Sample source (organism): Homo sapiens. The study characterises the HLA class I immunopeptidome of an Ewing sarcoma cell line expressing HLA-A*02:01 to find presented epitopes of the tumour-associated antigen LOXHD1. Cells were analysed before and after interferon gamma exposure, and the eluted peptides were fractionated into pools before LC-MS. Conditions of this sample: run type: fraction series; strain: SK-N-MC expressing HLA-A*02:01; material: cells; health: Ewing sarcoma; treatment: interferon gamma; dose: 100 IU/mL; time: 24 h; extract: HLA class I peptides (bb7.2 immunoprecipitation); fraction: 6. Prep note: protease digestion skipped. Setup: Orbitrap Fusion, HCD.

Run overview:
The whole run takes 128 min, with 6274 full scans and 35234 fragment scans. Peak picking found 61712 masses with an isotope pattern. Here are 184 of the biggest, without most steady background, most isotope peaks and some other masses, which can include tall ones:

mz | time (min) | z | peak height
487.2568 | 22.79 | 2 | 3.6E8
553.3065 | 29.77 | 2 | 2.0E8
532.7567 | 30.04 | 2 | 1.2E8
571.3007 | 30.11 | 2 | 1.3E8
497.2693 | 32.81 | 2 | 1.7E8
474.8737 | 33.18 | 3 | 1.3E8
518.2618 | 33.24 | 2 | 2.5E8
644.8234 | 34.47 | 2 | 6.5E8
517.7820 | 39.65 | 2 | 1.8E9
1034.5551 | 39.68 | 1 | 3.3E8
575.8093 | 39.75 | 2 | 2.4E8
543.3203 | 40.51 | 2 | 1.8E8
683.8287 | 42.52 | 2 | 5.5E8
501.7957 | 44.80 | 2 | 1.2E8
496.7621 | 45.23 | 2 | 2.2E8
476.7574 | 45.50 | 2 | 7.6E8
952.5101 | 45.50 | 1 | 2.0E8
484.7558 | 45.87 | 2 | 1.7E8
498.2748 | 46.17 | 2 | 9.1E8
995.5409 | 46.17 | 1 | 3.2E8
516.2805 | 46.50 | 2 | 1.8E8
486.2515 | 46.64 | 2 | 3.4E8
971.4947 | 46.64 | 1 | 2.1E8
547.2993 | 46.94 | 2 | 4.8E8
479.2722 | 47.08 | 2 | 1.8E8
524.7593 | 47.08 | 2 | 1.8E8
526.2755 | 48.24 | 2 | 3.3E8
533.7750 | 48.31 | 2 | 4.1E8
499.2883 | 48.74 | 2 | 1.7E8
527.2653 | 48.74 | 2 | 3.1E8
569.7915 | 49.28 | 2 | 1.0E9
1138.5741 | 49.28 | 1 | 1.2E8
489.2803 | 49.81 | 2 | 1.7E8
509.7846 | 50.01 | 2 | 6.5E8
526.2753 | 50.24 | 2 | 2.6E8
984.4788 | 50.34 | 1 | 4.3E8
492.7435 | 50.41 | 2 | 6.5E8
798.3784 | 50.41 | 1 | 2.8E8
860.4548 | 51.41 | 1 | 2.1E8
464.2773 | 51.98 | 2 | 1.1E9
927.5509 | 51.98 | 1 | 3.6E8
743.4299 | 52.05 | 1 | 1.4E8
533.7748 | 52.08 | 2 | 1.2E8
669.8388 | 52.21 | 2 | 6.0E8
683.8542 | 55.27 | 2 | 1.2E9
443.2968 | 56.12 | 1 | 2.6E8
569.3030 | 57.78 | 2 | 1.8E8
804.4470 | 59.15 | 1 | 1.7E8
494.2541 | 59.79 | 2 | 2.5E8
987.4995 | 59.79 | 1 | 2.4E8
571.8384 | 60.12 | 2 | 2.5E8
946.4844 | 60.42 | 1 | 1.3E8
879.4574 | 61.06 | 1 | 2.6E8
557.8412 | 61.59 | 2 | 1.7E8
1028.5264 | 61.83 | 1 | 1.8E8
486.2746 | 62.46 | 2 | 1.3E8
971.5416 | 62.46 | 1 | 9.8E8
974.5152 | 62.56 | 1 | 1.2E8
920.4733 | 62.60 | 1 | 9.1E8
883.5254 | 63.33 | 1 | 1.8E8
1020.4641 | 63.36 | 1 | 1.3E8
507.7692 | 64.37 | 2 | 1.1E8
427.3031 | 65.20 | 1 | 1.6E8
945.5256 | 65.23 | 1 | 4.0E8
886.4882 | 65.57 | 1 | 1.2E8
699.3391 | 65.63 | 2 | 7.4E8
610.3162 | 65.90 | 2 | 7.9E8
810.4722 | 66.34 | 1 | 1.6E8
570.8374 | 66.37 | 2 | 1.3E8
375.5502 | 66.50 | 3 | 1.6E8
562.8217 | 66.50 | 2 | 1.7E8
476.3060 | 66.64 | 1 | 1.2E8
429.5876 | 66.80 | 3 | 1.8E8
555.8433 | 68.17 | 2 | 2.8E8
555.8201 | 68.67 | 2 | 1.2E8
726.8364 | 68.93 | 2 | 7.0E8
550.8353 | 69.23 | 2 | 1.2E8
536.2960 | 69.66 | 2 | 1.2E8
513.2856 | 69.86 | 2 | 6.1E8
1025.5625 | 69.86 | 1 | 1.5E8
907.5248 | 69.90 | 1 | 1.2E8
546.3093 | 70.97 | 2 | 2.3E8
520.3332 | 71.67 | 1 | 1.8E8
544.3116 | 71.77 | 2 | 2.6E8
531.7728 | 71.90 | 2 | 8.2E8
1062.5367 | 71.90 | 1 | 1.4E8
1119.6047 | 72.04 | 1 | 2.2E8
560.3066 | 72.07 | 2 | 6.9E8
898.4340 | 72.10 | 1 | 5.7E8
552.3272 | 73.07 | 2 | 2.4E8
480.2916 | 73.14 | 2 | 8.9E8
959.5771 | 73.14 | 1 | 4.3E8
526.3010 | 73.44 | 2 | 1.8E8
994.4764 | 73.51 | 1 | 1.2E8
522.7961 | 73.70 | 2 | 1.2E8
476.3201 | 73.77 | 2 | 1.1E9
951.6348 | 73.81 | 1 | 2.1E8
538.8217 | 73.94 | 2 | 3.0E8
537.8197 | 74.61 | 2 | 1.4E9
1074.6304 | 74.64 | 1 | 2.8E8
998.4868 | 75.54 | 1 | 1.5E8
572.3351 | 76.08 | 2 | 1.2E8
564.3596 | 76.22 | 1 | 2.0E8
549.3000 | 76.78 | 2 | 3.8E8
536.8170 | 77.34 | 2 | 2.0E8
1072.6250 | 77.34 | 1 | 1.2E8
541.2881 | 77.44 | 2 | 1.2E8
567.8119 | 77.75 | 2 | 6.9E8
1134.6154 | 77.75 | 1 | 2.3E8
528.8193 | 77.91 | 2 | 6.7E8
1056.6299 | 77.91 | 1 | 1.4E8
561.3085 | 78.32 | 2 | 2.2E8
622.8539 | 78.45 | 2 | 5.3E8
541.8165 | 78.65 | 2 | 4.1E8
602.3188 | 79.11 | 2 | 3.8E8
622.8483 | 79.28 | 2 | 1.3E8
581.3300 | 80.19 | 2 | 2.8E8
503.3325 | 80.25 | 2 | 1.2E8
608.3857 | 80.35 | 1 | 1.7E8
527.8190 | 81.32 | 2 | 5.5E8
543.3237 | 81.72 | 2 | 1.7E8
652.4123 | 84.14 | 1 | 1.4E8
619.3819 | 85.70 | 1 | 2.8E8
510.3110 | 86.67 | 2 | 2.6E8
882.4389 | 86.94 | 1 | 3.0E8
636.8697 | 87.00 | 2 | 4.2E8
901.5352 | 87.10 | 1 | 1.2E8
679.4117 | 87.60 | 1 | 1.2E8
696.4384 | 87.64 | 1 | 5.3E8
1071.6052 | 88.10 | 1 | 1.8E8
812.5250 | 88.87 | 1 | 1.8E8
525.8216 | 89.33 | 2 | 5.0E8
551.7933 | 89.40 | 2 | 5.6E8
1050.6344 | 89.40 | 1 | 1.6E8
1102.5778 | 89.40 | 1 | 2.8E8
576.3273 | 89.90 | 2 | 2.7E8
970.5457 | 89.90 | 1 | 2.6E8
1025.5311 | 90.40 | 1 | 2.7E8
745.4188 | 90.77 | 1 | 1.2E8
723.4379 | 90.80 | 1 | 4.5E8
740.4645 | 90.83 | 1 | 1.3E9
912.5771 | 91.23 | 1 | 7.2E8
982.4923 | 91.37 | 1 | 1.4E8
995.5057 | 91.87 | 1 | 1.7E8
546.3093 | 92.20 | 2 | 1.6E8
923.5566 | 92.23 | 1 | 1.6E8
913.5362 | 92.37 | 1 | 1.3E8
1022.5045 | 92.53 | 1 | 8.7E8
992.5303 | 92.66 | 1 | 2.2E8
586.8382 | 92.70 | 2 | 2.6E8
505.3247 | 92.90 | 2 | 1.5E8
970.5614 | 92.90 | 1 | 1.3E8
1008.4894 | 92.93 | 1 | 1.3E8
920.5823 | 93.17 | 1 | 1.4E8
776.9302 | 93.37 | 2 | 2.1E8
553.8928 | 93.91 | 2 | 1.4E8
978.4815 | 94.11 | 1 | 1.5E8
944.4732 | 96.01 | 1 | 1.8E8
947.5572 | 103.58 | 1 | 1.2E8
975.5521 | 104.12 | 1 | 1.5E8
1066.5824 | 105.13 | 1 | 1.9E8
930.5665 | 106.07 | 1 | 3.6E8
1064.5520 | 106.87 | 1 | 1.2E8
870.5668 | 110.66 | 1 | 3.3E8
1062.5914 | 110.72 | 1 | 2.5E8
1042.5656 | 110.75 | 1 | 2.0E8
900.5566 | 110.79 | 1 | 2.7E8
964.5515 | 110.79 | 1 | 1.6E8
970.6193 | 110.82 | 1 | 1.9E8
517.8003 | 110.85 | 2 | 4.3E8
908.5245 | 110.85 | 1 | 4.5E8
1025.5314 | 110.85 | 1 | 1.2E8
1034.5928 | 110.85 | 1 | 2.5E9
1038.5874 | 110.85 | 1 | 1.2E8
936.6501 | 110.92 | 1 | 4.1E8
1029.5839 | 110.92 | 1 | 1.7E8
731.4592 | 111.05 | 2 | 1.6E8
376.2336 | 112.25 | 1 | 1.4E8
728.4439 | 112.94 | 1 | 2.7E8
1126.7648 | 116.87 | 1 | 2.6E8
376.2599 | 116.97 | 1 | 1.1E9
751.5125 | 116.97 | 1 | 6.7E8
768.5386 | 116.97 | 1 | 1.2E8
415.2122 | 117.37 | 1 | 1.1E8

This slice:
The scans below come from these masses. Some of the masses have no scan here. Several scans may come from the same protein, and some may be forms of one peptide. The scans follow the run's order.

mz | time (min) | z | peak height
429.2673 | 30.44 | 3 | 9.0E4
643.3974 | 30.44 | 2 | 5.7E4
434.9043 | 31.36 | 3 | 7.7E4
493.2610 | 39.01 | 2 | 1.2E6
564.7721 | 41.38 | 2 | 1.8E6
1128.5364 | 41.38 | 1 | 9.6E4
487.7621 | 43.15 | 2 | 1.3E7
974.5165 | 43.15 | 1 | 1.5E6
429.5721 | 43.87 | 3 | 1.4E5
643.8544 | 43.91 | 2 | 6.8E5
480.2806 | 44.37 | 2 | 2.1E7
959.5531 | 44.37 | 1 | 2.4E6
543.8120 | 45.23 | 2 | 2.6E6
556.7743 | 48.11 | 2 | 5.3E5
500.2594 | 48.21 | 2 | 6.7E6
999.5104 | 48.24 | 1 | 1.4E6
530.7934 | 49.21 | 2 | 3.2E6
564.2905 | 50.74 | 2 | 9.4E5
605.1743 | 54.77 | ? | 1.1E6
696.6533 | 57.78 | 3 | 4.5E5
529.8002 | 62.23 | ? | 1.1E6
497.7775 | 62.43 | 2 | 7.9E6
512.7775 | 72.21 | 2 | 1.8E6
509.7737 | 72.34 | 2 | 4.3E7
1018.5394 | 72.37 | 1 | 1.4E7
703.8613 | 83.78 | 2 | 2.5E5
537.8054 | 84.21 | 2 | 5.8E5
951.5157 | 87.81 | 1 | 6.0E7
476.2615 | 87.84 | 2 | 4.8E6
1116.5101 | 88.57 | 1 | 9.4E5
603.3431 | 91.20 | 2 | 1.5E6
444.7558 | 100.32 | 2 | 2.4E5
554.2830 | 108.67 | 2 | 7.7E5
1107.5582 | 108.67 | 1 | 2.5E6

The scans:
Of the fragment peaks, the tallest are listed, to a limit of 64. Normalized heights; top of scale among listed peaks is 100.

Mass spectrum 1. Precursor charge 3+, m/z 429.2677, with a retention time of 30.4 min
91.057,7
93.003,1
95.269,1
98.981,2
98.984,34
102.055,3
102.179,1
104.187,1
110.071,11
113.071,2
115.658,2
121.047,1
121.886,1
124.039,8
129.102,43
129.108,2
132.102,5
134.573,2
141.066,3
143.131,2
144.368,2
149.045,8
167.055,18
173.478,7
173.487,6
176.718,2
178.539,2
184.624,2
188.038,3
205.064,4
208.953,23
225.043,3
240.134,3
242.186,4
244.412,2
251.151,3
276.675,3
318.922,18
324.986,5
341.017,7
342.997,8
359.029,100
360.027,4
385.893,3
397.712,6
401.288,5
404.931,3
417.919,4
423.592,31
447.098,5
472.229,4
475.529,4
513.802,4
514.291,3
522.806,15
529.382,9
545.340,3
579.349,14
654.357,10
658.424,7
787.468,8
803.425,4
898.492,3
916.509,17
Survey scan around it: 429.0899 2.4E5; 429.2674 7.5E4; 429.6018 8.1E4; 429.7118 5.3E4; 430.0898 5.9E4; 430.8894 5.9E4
Best match: KLKEEEKRLL [0.99]
Ions assigned:
immonium E 102.055
y1 132.102
b2 242.186
y3 401.288
precursor-NH3+++ 423.592
y8-H2O++ 513.802
y8-NH3++ 514.291
y8++ 522.806
y4 529.382
y9++ 579.349
y5 658.424
y6 787.468
y7-H2O 898.492
y7 916.509

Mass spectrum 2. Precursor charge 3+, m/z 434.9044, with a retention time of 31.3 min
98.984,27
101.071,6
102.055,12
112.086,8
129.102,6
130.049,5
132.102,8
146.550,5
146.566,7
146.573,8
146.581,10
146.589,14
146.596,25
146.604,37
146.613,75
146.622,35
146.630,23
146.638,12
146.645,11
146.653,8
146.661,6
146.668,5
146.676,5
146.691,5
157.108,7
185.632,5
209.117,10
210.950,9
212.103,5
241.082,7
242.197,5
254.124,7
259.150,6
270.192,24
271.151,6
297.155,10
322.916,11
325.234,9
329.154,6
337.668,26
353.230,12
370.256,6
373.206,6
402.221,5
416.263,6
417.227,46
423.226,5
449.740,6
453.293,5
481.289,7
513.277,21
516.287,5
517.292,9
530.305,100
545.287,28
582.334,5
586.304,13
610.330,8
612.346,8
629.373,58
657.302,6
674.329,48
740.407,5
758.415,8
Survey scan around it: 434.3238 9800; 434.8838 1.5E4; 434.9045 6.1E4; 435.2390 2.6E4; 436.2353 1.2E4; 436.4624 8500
Best match: RLM[+15.9949]QEVNRQL [0.99]
Ions assigned:
immonium Q 101.071
immonium E 102.055
immonium R-NH3 112.086
y1 132.102
b3++ 209.117
a2 242.197
b2 270.192
internal-NR 271.151
b5-NH3++ 329.154
b5++ 337.668
b3-CH4SO 353.230
y3 416.263
b3 417.227
b4-CH4SO 481.289
y4-NH3 513.277
a4 517.292
y4 530.305
b4 545.287
b9++ 586.304
b5-CH4SO 610.330
y5-NH3 612.346
y5 629.373
b5-NH3 657.302
b5 674.329
y6-H2O 740.407
y6 758.415

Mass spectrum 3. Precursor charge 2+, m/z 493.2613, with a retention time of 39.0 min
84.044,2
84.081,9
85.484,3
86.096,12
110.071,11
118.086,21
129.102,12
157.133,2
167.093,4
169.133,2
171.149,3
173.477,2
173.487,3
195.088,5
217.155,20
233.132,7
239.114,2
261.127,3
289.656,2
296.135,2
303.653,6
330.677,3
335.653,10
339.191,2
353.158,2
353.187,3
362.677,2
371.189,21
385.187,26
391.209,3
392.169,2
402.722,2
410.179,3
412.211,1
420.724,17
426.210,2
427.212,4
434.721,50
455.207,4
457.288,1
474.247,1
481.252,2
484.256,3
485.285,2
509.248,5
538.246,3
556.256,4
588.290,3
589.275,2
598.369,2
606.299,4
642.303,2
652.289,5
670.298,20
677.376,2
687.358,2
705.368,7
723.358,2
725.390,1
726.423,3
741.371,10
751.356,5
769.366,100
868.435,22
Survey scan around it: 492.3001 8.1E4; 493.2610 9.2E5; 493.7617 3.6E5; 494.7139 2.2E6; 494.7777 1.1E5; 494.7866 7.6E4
Best match: M[+15.9949]IGHTNVVV [0.99]
Ions assigned:
immonium L/I 86.096
immonium H 110.071
y1 118.086
internal-GH-CO 167.093
internal-GH 195.088
y2 217.155
a2 233.132
internal-HT 239.114
b2 261.127
internal-GHT 296.135
b6++ 335.653
internal-HTN 353.158
b7++ 385.187
b4-CH4SO 391.209
internal-GHTN 410.179
b8-NH3++ 426.210
a4 427.212
b8++ 434.721
b4 455.207
precursor-H2O++ 484.256
b5-H2O 538.246
b5 556.256
b6-CH4SO 606.299
a6 642.303
b6-H2O 652.289
b6 670.298
b7-CH4SO 705.368
y7 725.390
a7 741.371
b7-H2O 751.356
b7 769.366
b8 868.435

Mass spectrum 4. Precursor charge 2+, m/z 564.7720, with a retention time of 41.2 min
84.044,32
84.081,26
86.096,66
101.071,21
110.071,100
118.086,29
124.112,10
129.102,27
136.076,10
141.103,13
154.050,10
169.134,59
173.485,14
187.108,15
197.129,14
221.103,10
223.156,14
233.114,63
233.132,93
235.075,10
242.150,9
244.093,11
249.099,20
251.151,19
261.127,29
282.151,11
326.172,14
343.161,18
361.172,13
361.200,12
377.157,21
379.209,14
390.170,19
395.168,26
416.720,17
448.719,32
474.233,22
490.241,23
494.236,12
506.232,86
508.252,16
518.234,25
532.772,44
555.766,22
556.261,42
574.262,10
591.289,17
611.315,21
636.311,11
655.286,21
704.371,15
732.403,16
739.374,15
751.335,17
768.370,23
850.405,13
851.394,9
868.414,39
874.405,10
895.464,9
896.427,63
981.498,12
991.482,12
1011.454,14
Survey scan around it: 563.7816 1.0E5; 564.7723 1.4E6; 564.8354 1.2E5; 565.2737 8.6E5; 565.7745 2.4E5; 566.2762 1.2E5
Best match: M[+15.9949]LEQHLQDV [0.99]
Ions assigned:
immonium E-H2O 84.044
immonium L/I 86.096
immonium Q 101.071
immonium H 110.071
y1 118.086
b2-CH4SO 197.129
internal-HL-CO 223.156
y2 233.114
a2 233.132
internal-LQ 242.150
internal-QD 244.093
internal-HL 251.151
b2 261.127
b3-CH4SO 326.172
y3-H2O 343.161
y3 361.172
internal-EQH-H2O 377.157
internal-QHL 379.209
b3 390.170
internal-EQH 395.168
b7++ 448.719
internal-HLQD 494.236
b8++ 506.232
internal-LEQH 508.252
precursor-CH4SO++ 532.772
precursor-H2O++ 555.766
precursor-NH3++ 556.261
b5-CH4SO 591.289
y5 611.315
b5 655.286
b6-CH4SO 704.371
y6 739.374
b6 768.370
y7-H2O 850.405
y7-NH3 851.394
y7 868.414
b7 896.427
y8 981.498
b8 1011.454

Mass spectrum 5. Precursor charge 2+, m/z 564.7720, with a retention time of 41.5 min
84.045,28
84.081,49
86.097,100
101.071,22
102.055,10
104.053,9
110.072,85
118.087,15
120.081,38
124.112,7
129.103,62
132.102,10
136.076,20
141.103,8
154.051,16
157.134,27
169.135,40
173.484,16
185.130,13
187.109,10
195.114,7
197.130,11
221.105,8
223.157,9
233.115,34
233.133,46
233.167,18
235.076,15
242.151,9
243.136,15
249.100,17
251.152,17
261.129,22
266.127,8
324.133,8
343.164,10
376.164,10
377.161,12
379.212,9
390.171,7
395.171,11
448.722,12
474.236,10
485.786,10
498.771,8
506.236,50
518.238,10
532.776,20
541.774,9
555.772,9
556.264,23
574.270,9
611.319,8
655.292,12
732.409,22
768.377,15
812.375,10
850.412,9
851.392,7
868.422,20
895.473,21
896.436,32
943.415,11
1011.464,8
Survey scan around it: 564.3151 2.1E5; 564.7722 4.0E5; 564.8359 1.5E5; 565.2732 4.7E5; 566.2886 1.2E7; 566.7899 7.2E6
The same precursor as scan 4 and at about the same time. The peaks in common include scan 4's b7, b7++, b8, b8++, y1, y2, y5 and y7.
Best match: M[+15.9949]LEQHLQDV [0.99]
Ions assigned:
immonium E-H2O 84.045
immonium L/I 86.097
immonium Q 101.071
immonium E 102.055
immonium M 104.053
immonium H 110.072
y1 118.087
b2-CH4SO 197.130
internal-HL-CO 223.157
y2 233.115
a2 233.133
internal-LQ 242.151
internal-LE 243.136
internal-HL 251.152
b2 261.129
internal-QH 266.127
y3-H2O 343.164
internal-EQH-H2O 377.161
internal-QHL 379.212
b3 390.171
internal-EQH 395.171
b7++ 448.722
b8++ 506.236
precursor-CH4SO++ 532.776
precursor-H2O++ 555.772
precursor-NH3++ 556.264
y5 611.319
b5 655.292
b6 768.377
y7-H2O 850.412
y7-NH3 851.392
y7 868.422
b7 896.436
b8 1011.464

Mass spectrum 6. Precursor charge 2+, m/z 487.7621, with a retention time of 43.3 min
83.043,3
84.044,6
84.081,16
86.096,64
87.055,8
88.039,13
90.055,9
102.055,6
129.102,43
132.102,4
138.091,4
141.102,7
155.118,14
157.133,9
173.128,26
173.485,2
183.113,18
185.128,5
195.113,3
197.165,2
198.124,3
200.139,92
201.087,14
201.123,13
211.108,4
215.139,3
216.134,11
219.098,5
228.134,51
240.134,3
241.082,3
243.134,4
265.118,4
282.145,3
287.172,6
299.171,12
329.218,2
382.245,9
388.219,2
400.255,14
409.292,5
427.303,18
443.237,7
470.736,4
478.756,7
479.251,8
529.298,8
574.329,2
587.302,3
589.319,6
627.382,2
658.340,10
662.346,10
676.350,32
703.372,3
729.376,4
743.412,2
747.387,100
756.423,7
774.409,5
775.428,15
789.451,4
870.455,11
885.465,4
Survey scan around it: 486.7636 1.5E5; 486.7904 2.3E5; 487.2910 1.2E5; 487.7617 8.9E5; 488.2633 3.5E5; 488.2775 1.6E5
Best match: NLASKIEEA [0.99]
Ions assigned:
immonium E-H2O 84.044
immonium K-NH3 84.081
immonium L/I 86.096
a1 87.055
y1 90.055
immonium E 102.055
internal-LA-CO 157.133
internal-LA 185.128
internal-SK-H2O 198.124
a2 200.139
y2-H2O 201.087
b2-NH3 211.108
internal-IE-CO 215.139
internal-SK 216.134
y2 219.098
b2 228.134
internal-IE 243.134
b3-NH3 282.145
internal-ASK 287.172
b3 299.171
internal-SKI 329.218
internal-LASK 400.255
b8++ 443.237
precursor-H2O++ 478.756
precursor-NH3++ 479.251
y5 589.319
b6 627.382
y6-H2O 658.340
y6 676.350
y7-H2O 729.376
y7 747.387
b7 756.423
b8 885.465

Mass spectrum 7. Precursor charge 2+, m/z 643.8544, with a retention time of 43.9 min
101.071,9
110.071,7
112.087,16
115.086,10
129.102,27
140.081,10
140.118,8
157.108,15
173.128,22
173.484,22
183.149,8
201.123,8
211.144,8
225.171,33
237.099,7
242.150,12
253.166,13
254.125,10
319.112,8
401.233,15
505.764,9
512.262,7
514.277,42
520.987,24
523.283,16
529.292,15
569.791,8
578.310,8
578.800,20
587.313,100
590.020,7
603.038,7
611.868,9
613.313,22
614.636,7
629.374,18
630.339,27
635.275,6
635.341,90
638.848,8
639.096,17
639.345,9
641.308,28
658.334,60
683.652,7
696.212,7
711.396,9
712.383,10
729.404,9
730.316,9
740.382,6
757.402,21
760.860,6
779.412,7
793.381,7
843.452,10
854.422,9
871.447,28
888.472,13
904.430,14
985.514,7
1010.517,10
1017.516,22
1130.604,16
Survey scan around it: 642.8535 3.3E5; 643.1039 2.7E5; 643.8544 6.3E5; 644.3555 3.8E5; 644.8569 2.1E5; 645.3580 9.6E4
Against scan 2, the neutral mass is about 16.00 Da lighter. Recurring here: that scan's y5. Moved by the same mass, divided by the ion's charge: that scan's b3 to 401.233, b4 to 529.292, b5 to 658.334, b9++ to 578.310.
Best match: RLMQEVNRQL [0.99]
Ions assigned:
immonium Q 101.071
immonium R-NH3 112.087
y2-H2O 242.150
b2-NH3 253.166
b3 401.233
b8-NH3++ 505.764
b4-NH3 512.262
b8++ 514.277
b4 529.292
b9-NH3++ 569.791
b9++ 578.310
y5 629.374
a5 630.339
precursor-NH3++ 635.341
b5-NH3 641.308
b5 658.334
a6 729.404
b6-NH3 740.382
b6 757.402
a7 843.452
b7-NH3 854.422
b7 871.447
b8-NH3 1010.517
y8 1017.516
y9 1130.604

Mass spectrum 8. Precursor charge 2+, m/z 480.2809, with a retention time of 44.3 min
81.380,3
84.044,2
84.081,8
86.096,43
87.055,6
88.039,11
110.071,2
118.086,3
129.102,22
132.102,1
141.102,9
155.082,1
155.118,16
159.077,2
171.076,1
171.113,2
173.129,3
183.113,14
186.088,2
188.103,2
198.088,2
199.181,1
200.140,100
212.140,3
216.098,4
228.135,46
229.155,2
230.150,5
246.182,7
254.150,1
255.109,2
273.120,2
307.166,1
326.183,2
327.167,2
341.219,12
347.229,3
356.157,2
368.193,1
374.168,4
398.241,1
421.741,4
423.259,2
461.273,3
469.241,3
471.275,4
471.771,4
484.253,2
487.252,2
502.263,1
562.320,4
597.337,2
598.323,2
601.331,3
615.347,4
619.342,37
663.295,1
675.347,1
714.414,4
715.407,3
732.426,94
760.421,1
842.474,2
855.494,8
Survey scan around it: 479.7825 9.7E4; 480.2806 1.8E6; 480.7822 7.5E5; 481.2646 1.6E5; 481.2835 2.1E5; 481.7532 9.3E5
Best match: NILGTNTKV [0.99]
Ions assigned:
immonium K-NH3 84.081
immonium L/I 86.096
a1 87.055
y1 118.086
internal-GT 159.077
internal-LG 171.113
internal-TN-CO 188.103
internal-TN-H2O 198.088
a2 200.140
internal-TK-H2O 212.140
internal-TN 216.098
b2 228.135
y2-NH3 229.155
internal-TK 230.150
y2 246.182
internal-GTN-H2O 255.109
internal-GTN 273.120
b3 341.219
y3 347.229
internal-GTNT 374.168
b4 398.241
b8++ 421.741
y8++ 423.259
y4 461.273
precursor-H2O++ 471.275
precursor-NH3++ 471.771
y5 562.320
y6-H2O 601.331
y6 619.342
y7-H2O 714.414
y7 732.426
b8 842.474

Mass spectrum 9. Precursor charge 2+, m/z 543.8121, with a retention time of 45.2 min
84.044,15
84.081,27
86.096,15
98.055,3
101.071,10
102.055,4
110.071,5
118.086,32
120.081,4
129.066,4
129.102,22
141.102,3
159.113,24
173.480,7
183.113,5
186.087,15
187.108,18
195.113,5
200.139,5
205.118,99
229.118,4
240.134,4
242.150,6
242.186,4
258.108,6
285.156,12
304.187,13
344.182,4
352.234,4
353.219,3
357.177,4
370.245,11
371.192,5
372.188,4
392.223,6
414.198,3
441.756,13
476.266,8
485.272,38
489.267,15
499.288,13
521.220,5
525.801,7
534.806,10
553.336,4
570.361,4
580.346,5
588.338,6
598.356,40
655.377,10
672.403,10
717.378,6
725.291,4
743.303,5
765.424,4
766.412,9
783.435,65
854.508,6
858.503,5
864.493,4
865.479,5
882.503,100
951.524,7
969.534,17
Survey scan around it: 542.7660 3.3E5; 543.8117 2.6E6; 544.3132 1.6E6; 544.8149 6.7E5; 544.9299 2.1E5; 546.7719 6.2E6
Best match: KLQEVGQVSV [0.99]
Ions assigned:
immonium E-H2O 84.044
immonium K-NH3 84.081
immonium L/I 86.096
immonium Q 101.071
immonium E 102.055
y1 118.086
internal-GQ 186.087
y2-H2O 187.108
y2 205.118
internal-EV 229.118
internal-LQ 242.150
b2 242.186
internal-QE 258.108
internal-VGQ 285.156
y3 304.187
b3-H2O 352.234
b3-NH3 353.219
internal-QEV 357.177
b3 370.245
internal-LQE 371.192
internal-GQVS 372.188
b7++ 392.223
internal-QEVG 414.198
b8++ 441.756
b9-H2O++ 476.266
b9++ 485.272
y5 489.267
b4 499.288
precursor-H2O++ 534.806
a5 570.361
b5-H2O 580.346
y6 588.338
b5 598.356
b6 655.377
y7 717.378
b7-H2O 765.424
b7-NH3 766.412
b7 783.435
a8 854.508
b8-H2O 864.493
b8-NH3 865.479
b8 882.503
b9-H2O 951.524
b9 969.534

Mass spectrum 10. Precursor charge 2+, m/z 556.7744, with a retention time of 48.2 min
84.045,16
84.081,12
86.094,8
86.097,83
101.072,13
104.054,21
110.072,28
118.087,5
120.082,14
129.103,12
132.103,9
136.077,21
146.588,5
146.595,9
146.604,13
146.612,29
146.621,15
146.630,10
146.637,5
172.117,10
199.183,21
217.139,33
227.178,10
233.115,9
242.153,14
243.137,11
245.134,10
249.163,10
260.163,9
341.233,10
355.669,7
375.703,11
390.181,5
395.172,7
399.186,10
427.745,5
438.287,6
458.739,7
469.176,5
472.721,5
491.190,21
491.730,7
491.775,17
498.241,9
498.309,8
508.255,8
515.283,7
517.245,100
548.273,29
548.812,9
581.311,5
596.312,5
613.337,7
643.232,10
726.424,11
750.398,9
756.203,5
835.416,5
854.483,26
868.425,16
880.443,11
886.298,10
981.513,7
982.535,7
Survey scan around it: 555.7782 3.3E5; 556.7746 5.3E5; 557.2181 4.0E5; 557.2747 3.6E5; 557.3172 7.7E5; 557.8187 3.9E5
Against scan 4, this peptide measures about 16.00 Da lighter. Shared peaks include scan 4's y1, y2, y7 and y8. Shifted by that mass, divided by the ion's charge: that scan's b2 to 245.134, b7 to 880.443, b8++ to 498.241.
Best match: MLEQHLQDV [0.99]
Ions assigned:
immonium E-H2O 84.045
immonium L/I 86.097
immonium Q 101.072
immonium M 104.054
immonium H 110.072
y1 118.087
a2 217.139
y2 233.115
b2 245.134
internal-EQH 395.172
b8++ 498.241
internal-LEQH 508.255
y7 868.425
b7 880.443
y8 981.513

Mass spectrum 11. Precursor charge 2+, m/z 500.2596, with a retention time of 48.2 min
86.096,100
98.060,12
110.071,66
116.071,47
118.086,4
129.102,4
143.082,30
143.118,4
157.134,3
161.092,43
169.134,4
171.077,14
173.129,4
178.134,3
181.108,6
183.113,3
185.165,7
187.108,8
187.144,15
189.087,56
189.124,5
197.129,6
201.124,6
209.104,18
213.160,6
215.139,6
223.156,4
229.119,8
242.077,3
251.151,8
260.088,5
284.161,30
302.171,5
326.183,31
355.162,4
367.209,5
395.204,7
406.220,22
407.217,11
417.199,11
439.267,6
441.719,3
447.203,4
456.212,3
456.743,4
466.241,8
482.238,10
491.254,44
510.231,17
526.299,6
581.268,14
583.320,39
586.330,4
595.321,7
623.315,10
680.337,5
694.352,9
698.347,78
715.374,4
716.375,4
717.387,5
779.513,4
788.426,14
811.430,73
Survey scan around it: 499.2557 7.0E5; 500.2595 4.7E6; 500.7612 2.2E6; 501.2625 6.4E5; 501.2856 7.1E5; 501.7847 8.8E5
Best match: STLDGSLHAV [0.99]
Ions assigned:
immonium L/I 86.096
immonium H 110.071
y1 118.086
a2 161.092
b2-H2O 171.077
internal-SL-CO 173.129
internal-HA-CO 181.108
internal-SL-H2O 183.113
internal-TL-CO 187.144
b2 189.087
y2 189.124
internal-TL-H2O 197.129
internal-SL 201.124
internal-HA 209.104
internal-TL 215.139
internal-LH-CO 223.156
internal-LD 229.119
internal-DGS-H2O 242.077
internal-LH 251.151
internal-DGS 260.088
b3-H2O 284.161
b3 302.171
y3 326.183
internal-GSLH 395.204
y8++ 406.220
b4 417.199
y4 439.267
b9++ 441.719
b5-H2O 456.212
y9++ 456.743
precursor-H2O++ 491.254
y5 526.299
y6 583.320
y7-H2O 680.337
y7 698.347
y8 811.430

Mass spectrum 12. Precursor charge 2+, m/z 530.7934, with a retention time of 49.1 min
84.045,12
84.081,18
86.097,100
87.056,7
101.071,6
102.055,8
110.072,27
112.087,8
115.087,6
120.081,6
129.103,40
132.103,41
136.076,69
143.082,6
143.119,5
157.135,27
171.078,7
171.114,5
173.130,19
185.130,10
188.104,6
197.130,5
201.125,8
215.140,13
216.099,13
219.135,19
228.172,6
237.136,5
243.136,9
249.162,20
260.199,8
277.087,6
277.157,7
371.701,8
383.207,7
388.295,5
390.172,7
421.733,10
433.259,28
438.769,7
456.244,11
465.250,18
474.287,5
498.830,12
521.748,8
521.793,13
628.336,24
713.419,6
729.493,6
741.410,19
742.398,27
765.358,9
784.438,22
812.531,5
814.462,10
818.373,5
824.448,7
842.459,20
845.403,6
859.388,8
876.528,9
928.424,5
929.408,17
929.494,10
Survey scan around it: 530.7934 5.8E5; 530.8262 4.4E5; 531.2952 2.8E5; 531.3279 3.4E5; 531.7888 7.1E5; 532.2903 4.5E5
Best match: YLRPPNTSL [0.80]
Ions assigned:
immonium L/I 86.097
immonium N 87.056
immonium R-NH3 112.087
y1 132.103
immonium Y 136.076
internal-NT-CO 188.104
y2-H2O 201.125
internal-NT 216.099
y2 219.135
a2 249.162
b2 277.157
b7++ 421.733
b3 433.259
b8-H2O++ 456.244
b8++ 465.250
precursor-H2O++ 521.793
y6 628.336
a6 713.419
b6 741.410
y7 784.438
a7 814.462
b7-H2O 824.448
b7 842.459
b8 929.494

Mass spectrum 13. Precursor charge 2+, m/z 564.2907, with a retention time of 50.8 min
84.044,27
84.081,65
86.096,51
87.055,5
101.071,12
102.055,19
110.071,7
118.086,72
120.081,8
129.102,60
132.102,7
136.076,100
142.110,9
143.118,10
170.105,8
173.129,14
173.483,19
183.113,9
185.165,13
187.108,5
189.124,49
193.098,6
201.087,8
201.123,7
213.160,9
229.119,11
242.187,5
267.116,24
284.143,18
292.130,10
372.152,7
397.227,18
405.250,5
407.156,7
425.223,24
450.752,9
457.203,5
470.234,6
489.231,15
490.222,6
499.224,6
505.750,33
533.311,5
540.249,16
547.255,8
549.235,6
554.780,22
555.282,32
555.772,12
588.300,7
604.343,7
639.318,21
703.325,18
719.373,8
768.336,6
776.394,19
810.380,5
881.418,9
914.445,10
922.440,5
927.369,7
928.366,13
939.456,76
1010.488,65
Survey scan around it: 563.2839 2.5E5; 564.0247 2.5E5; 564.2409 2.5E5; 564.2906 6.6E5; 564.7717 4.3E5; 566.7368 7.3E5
Best match: KLYQADGYAV [0.99]
Ions assigned:
immonium Q-NH3 84.044
immonium K-NH3 84.081
immonium L/I 86.096
immonium Q 101.071
y1 118.086
immonium Y 136.076
y2 189.124
b2 242.187
internal-YQ 292.130
internal-QADG 372.152
b3 405.250
internal-ADGY 407.156
b8++ 470.234
b9++ 505.750
b4 533.311
precursor-H2O++ 555.282
precursor-NH3++ 555.772
b5 604.343
b6 719.373
b7 776.394
b8-NH3 922.440
b8 939.456
b9 1010.488

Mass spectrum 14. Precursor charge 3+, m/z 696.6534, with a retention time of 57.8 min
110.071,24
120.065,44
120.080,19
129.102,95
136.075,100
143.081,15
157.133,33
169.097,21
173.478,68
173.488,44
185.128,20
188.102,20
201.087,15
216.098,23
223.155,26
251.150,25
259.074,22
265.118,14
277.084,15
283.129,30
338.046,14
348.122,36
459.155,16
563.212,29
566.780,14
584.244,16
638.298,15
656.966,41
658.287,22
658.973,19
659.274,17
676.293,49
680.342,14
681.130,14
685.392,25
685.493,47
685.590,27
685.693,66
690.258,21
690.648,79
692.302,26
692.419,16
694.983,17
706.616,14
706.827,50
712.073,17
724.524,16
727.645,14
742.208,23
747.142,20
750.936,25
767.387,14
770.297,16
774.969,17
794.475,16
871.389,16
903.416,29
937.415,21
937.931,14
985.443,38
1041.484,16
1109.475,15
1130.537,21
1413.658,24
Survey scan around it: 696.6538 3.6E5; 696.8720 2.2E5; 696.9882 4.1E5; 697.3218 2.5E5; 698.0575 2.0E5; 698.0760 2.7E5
Best match: unknown

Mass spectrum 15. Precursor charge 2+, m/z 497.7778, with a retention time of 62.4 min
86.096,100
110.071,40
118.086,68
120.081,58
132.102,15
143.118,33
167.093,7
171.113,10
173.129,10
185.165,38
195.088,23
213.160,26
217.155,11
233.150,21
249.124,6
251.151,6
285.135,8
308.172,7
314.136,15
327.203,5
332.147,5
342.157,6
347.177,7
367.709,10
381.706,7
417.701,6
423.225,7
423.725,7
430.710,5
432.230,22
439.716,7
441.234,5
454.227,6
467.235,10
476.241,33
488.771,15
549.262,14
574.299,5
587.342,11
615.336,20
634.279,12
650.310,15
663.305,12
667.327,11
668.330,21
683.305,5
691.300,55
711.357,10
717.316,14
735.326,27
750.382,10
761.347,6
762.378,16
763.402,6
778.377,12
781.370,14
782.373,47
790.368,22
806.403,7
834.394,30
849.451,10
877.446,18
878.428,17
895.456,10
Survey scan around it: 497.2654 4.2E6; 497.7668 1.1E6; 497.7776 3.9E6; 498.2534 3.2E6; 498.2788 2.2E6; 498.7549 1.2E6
Best match: GLLHGHFTL [0.99]
Ions assigned:
immonium L/I 86.096
immonium H 110.071
immonium F 120.081
y1 132.102
a2 143.118
b2 171.113
y2 233.150
b6++ 308.172
internal-HGH 332.147
internal-GHF 342.157
y6-H2O++ 347.177
b7++ 381.706
b8-H2O++ 423.225
b8-H2O++ M+1 423.725
b8++ 432.230
precursor-H2O++ 488.771
y5 574.299
a6 587.342
b6 615.336
y6 711.357

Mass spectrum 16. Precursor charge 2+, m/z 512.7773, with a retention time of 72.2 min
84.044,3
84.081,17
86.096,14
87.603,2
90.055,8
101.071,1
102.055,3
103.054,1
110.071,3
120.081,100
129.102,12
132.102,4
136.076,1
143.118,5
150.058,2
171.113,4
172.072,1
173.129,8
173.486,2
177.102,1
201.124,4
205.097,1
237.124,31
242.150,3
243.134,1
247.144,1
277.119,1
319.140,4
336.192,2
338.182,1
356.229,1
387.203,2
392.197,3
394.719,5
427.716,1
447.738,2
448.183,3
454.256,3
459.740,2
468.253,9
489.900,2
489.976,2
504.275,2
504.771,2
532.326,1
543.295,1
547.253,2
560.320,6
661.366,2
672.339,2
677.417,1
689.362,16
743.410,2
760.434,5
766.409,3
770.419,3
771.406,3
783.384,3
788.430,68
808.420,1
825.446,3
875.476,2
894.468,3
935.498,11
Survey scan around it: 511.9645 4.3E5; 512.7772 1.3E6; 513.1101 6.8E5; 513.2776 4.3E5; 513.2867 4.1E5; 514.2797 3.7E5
Best match: KLNGFEVFA [0.99]
Ions assigned:
immonium E-H2O 84.044
immonium K-NH3 84.081
immonium L/I 86.096
y1 90.055
immonium E 102.055
immonium F 120.081
internal-NG 172.072
internal-GF-CO 177.102
internal-GF 205.097
y2 237.124
internal-VF 247.144
internal-FE 277.119
internal-NGF 319.140
y3 336.192
b3 356.229
b7++ 394.719
internal-NGFE 448.183
b8-NH3++ 459.740
b8++ 468.253
a5 532.326
b5-NH3 543.295
b5 560.320
a6 661.366
b6-NH3 672.339
b6 689.362
a7 760.434
b7-H2O 770.419
b7-NH3 771.406
b7 788.430
b8 935.498

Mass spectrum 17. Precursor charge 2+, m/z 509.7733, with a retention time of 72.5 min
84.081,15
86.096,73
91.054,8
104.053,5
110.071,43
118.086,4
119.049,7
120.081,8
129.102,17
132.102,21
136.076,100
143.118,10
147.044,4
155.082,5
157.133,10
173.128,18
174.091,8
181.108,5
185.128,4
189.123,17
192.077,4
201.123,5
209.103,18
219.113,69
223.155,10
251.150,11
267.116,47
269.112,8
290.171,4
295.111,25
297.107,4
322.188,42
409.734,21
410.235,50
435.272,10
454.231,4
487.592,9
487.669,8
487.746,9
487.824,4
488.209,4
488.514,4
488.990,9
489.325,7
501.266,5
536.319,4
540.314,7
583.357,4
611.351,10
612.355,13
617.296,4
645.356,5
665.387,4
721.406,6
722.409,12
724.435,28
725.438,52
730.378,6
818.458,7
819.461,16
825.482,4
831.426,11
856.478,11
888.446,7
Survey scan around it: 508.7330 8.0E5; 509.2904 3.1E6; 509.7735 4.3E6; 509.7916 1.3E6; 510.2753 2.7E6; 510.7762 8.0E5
Best match: YMIAHITGL [0.99]
Ions assigned:
immonium L/I 86.096
immonium M 104.053
immonium H 110.071
y1 132.102
immonium Y 136.076
y2 189.123
a2 267.116
y3 290.171
b2 295.111
internal-IAH 322.188
internal-IAHI 435.272
y5 540.314
y6 611.351
y7 724.435

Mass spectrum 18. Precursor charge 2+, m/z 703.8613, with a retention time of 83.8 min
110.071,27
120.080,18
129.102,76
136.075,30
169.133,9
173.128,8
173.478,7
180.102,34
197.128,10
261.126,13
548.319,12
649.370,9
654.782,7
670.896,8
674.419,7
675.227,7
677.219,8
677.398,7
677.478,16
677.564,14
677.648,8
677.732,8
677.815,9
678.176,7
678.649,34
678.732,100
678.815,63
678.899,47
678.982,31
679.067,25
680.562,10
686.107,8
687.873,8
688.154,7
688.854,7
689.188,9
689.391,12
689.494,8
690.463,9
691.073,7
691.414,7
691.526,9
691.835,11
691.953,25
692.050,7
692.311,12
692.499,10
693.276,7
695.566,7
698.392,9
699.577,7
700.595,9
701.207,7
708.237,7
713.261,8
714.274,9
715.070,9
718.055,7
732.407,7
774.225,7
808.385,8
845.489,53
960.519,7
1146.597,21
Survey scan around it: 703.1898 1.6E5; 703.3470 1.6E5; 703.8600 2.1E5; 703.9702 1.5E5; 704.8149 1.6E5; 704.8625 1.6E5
Best match: LM[+15.9949]WDPVTPYRL [0.90]
Ions assigned:
immonium Y 136.075
b2-CH4SO 197.128
b2 261.126
y4 548.319
y5 649.370
y7 845.489
y8 960.519
y9 1146.597

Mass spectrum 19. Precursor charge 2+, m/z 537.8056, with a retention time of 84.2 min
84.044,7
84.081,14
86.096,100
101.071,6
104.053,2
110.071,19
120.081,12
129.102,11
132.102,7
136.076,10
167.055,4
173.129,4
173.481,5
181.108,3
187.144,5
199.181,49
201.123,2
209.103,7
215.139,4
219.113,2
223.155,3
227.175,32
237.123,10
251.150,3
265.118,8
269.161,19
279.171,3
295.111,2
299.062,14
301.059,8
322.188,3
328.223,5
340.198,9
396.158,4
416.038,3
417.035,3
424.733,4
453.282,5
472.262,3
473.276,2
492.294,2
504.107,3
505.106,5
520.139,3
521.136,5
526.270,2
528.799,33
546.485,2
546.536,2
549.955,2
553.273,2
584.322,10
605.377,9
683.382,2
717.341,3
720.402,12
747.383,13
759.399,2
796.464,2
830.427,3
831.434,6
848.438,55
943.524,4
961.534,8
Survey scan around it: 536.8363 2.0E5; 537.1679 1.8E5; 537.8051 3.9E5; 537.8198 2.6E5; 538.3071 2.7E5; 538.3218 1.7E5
Best match: LLTYMIAHI [0.99]
Ions assigned:
immonium L/I 86.096
immonium M 104.053
immonium H 110.071
y1 132.102
immonium Y 136.076
internal-AH-CO 181.108
internal-LT-CO 187.144
a2 199.181
internal-AH 209.103
internal-LT 215.139
b2 227.175
internal-TY-CO 237.123
y2-H2O 251.150
internal-TY 265.118
y2 269.161
internal-YM 295.111
y3-H2O 322.188
b3 328.223
y3 340.198
internal-TYM 396.158
y4 453.282
b4-H2O 473.276
precursor-H2O++ 528.799
y5 584.322
y6 747.383
y7-H2O 830.427
y7 848.438
Looks chimeric with: ILQDGRIFI/2 at m/z 537.82, with y2 279.171, y5 605.377, b6 683.382, y6 720.402, b7 796.464

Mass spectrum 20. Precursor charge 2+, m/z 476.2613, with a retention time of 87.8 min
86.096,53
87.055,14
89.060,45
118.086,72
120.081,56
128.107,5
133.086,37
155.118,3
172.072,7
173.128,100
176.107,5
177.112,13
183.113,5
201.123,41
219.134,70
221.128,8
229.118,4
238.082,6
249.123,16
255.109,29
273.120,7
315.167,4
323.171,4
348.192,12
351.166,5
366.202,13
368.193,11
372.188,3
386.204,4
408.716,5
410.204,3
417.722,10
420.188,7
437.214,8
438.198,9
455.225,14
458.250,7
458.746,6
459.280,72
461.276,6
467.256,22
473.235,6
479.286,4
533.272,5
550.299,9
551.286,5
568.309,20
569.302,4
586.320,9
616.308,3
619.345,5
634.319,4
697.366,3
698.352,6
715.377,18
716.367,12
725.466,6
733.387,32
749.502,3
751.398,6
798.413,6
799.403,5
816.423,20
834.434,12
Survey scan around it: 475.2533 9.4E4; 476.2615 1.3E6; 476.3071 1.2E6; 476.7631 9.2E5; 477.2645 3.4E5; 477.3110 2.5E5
Best match: SLNGTIFTV [0.99]
Ions assigned:
immonium L/I 86.096
immonium N 87.055
y1 118.086
immonium F 120.081
internal-NG 172.072
a2 173.128
b2-H2O 183.113
b2 201.123
y2 219.134
internal-FT-CO 221.128
internal-FT 249.123
internal-NGT-H2O 255.109
internal-NGT 273.120
b3 315.167
y3-H2O 348.192
y3 366.202
b4 372.188
internal-LNGT 386.204
b5-H2O 455.225
y4-H2O 461.276
precursor-H2O++ 467.256
b5 473.235
y4 479.286
b6-H2O 568.309
b6 586.320
y6-H2O 619.345
b7-H2O 715.377
b7-NH3 716.367
b7 733.387
y7 751.398
b8-H2O 816.423
b8 834.434

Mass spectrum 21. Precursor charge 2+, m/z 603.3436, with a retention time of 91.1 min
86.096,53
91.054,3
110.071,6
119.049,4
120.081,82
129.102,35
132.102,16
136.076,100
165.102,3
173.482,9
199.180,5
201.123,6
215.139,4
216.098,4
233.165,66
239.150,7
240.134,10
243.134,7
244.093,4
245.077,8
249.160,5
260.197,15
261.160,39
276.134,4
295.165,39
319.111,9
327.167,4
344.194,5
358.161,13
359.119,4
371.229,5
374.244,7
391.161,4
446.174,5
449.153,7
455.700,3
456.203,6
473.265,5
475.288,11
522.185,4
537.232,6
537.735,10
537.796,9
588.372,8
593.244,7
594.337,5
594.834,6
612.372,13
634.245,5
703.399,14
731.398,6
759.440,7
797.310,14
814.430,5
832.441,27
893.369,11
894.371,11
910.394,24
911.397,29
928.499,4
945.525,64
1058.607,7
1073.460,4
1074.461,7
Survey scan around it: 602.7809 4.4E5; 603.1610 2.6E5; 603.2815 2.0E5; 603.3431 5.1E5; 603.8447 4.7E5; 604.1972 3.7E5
Best match: FLLEDLSQKL [0.99]
Ions assigned:
immonium L/I 86.096
immonium F 120.081
y1 132.102
internal-LS 201.123
internal-LE-CO 215.139
internal-SQ 216.098
a2 233.165
internal-LE 243.134
internal-ED 245.077
y2 260.197
b2 261.160
internal-SQK 344.194
internal-LED 358.161
y3-NH3 371.229
b3 374.244
y8++ 473.265
y4 475.288
b9++ 537.796
y5 588.372
precursor-H2O++ 594.337
precursor-NH3++ 594.834
y6 703.399
b6 731.398
y7-H2O 814.430
y7 832.441
y8-NH3 928.499
y8 945.525
y9 1058.607

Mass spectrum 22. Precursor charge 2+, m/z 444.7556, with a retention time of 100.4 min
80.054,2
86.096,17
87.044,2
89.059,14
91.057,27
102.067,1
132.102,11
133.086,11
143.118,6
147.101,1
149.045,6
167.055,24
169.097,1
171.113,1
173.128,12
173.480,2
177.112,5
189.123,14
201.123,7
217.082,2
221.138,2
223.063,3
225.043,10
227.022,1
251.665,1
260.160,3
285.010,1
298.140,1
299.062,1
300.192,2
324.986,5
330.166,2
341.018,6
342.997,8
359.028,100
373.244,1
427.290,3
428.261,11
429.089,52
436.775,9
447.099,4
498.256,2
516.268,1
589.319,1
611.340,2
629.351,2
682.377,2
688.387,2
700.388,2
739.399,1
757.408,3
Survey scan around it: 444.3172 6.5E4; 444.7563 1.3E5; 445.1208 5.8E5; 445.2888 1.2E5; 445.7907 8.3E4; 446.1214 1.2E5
Best match: SIVSELAGL [0.99]
Ions assigned:
immonium L/I 86.096
y1 132.102
y2-H2O 171.113
a2 173.128
y2 189.123
b2 201.123
y3 260.160
b3 300.192
internal-SEL 330.166
y4 373.244
b5-H2O 498.256
b5 516.268
y6 589.319
b6-H2O 611.340
b6 629.351
b7-H2O 682.377
y7 688.387
b7 700.388
b8-H2O 739.399
b8 757.408

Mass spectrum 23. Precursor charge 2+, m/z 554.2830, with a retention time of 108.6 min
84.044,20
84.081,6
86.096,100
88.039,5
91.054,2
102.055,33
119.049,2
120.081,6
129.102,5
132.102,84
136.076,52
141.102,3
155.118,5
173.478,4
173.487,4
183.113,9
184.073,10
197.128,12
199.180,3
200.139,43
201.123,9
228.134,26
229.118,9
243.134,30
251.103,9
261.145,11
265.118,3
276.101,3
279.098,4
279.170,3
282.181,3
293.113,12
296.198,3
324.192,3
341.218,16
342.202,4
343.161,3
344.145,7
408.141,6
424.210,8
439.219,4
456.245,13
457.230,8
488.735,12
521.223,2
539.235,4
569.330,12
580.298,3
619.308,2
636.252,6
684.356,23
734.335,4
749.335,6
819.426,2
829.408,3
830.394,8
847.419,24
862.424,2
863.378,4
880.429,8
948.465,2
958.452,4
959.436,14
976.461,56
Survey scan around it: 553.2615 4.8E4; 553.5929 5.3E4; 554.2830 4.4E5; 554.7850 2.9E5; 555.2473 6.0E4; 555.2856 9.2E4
Best match: NLLDLDYEL [0.99]
Ions assigned:
immonium E-H2O 84.044
immonium L/I 86.096
immonium D 88.039
immonium E 102.055
y1 132.102
immonium Y 136.076
a2 200.139
internal-LD-CO 201.123
b2 228.134
internal-LD 229.118
y2-H2O 243.134
internal-DY-CO 251.103
y2 261.145
internal-YE-CO 265.118
internal-DY 279.098
internal-YE 293.113
b3-NH3 324.192
b3 341.218
internal-LLD 342.202
internal-DLD 344.145
internal-DYE 408.141
y3 424.210
b4-NH3 439.219
b4 456.245
internal-LDLD 457.230
y4-H2O 521.223
y4 539.235
b5 569.330
b6 684.356
y6-H2O 749.335
a7 819.426
b7-H2O 829.408
b7-NH3 830.394
b7 847.419
y7-H2O 862.424
y7 880.429
a8 948.465
b8-H2O 958.452
b8-NH3 959.436
b8 976.461

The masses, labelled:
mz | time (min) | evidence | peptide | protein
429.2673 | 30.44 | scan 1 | KLKEEEKRLL | CLUAP1
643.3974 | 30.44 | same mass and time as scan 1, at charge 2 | KLKEEEKRLL | CLUAP1
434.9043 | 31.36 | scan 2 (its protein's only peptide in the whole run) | RLM[+15.9949]QEVNRQL | CCDC85B (rests on one peptide)
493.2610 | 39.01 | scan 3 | M[+15.9949]IGHTNVVV | ADNP
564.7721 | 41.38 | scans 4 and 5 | M[+15.9949]LEQHLQDV | STAT3
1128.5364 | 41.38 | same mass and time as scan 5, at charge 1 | M[+15.9949]LEQHLQDV | STAT3
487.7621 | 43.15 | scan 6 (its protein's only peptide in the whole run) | NLASKIEEA | CCNL1 (rests on one peptide)
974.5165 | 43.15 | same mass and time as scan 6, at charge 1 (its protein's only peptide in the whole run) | NLASKIEEA | CCNL1 (rests on one peptide)
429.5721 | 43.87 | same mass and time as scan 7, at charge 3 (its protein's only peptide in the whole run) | RLMQEVNRQL | CCDC85B (rests on one peptide)
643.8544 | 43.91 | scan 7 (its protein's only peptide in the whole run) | RLMQEVNRQL | CCDC85B (rests on one peptide)
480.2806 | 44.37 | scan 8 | NILGTNTKV | STAT3
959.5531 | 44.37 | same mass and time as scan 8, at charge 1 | NILGTNTKV | STAT3
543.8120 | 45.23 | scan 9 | KLQEVGQVSV | ITGAV
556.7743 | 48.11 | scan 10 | MLEQHLQDV | STAT3
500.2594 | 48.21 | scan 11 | STLDGSLHAV | ERN1
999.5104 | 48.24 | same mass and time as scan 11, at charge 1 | STLDGSLHAV | ERN1
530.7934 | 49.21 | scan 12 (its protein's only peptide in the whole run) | YLRPPNTSL (uncertain) | SRSF10, if the peptide is right (rests on one peptide)
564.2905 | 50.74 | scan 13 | KLYQADGYAV | CLUAP1
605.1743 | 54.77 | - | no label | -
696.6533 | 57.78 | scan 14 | no label | -
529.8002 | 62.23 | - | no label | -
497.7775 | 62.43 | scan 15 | GLLHGHFTL | ELP1
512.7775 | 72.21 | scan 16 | KLNGFEVFA | ITGAV
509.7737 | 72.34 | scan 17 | YMIAHITGL | TYMS
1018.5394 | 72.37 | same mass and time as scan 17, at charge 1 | YMIAHITGL | TYMS
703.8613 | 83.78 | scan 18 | LM[+15.9949]WDPVTPYRL | ELP1
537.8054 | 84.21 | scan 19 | LLTYMIAHI | TYMS
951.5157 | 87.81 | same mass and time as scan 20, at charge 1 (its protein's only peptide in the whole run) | SLNGTIFTV | BRPF3 (rests on one peptide)
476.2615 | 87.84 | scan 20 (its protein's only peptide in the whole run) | SLNGTIFTV | BRPF3 (rests on one peptide)
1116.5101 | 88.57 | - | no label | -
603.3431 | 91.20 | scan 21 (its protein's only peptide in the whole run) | FLLEDLSQKL | FANCD2 (rests on one peptide)
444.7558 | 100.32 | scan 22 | SIVSELAGL | STAT3
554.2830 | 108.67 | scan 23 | NLLDLDYEL | COL6A3
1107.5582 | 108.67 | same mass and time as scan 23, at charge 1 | NLLDLDYEL | COL6A3

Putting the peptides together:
- Scans 1 and 13: 2 peptides of Clusterin-associated protein 1 (CLUAP1, Q96AJ1). These scans cover residues 85-94 and 297-306 of its 413 residues.
- Scans 4, 5, 8, 10 and 22: 3 peptides of Signal transducer and activator of transcription 3 (STAT3, P40763). These scans cover residues 143-151, 216-224 and 385-393 of its 770 residues.
- Scans 9 and 16: 2 peptides of Integrin alpha-V (ITGAV, P06756). These scans cover residues 338-347 and 360-368 of its 1048 residues.
- Scans 15 and 18: 2 peptides of Elongator complex protein 1 (ELP1, O95163). These scans cover residues 272-280 and 349-359 of its 1332 residues.
- Scans 17 and 19: 2 peptides of Thymidylate synthase (TYMS, P04818). These scans cover residues 232-243 of its 313 residues.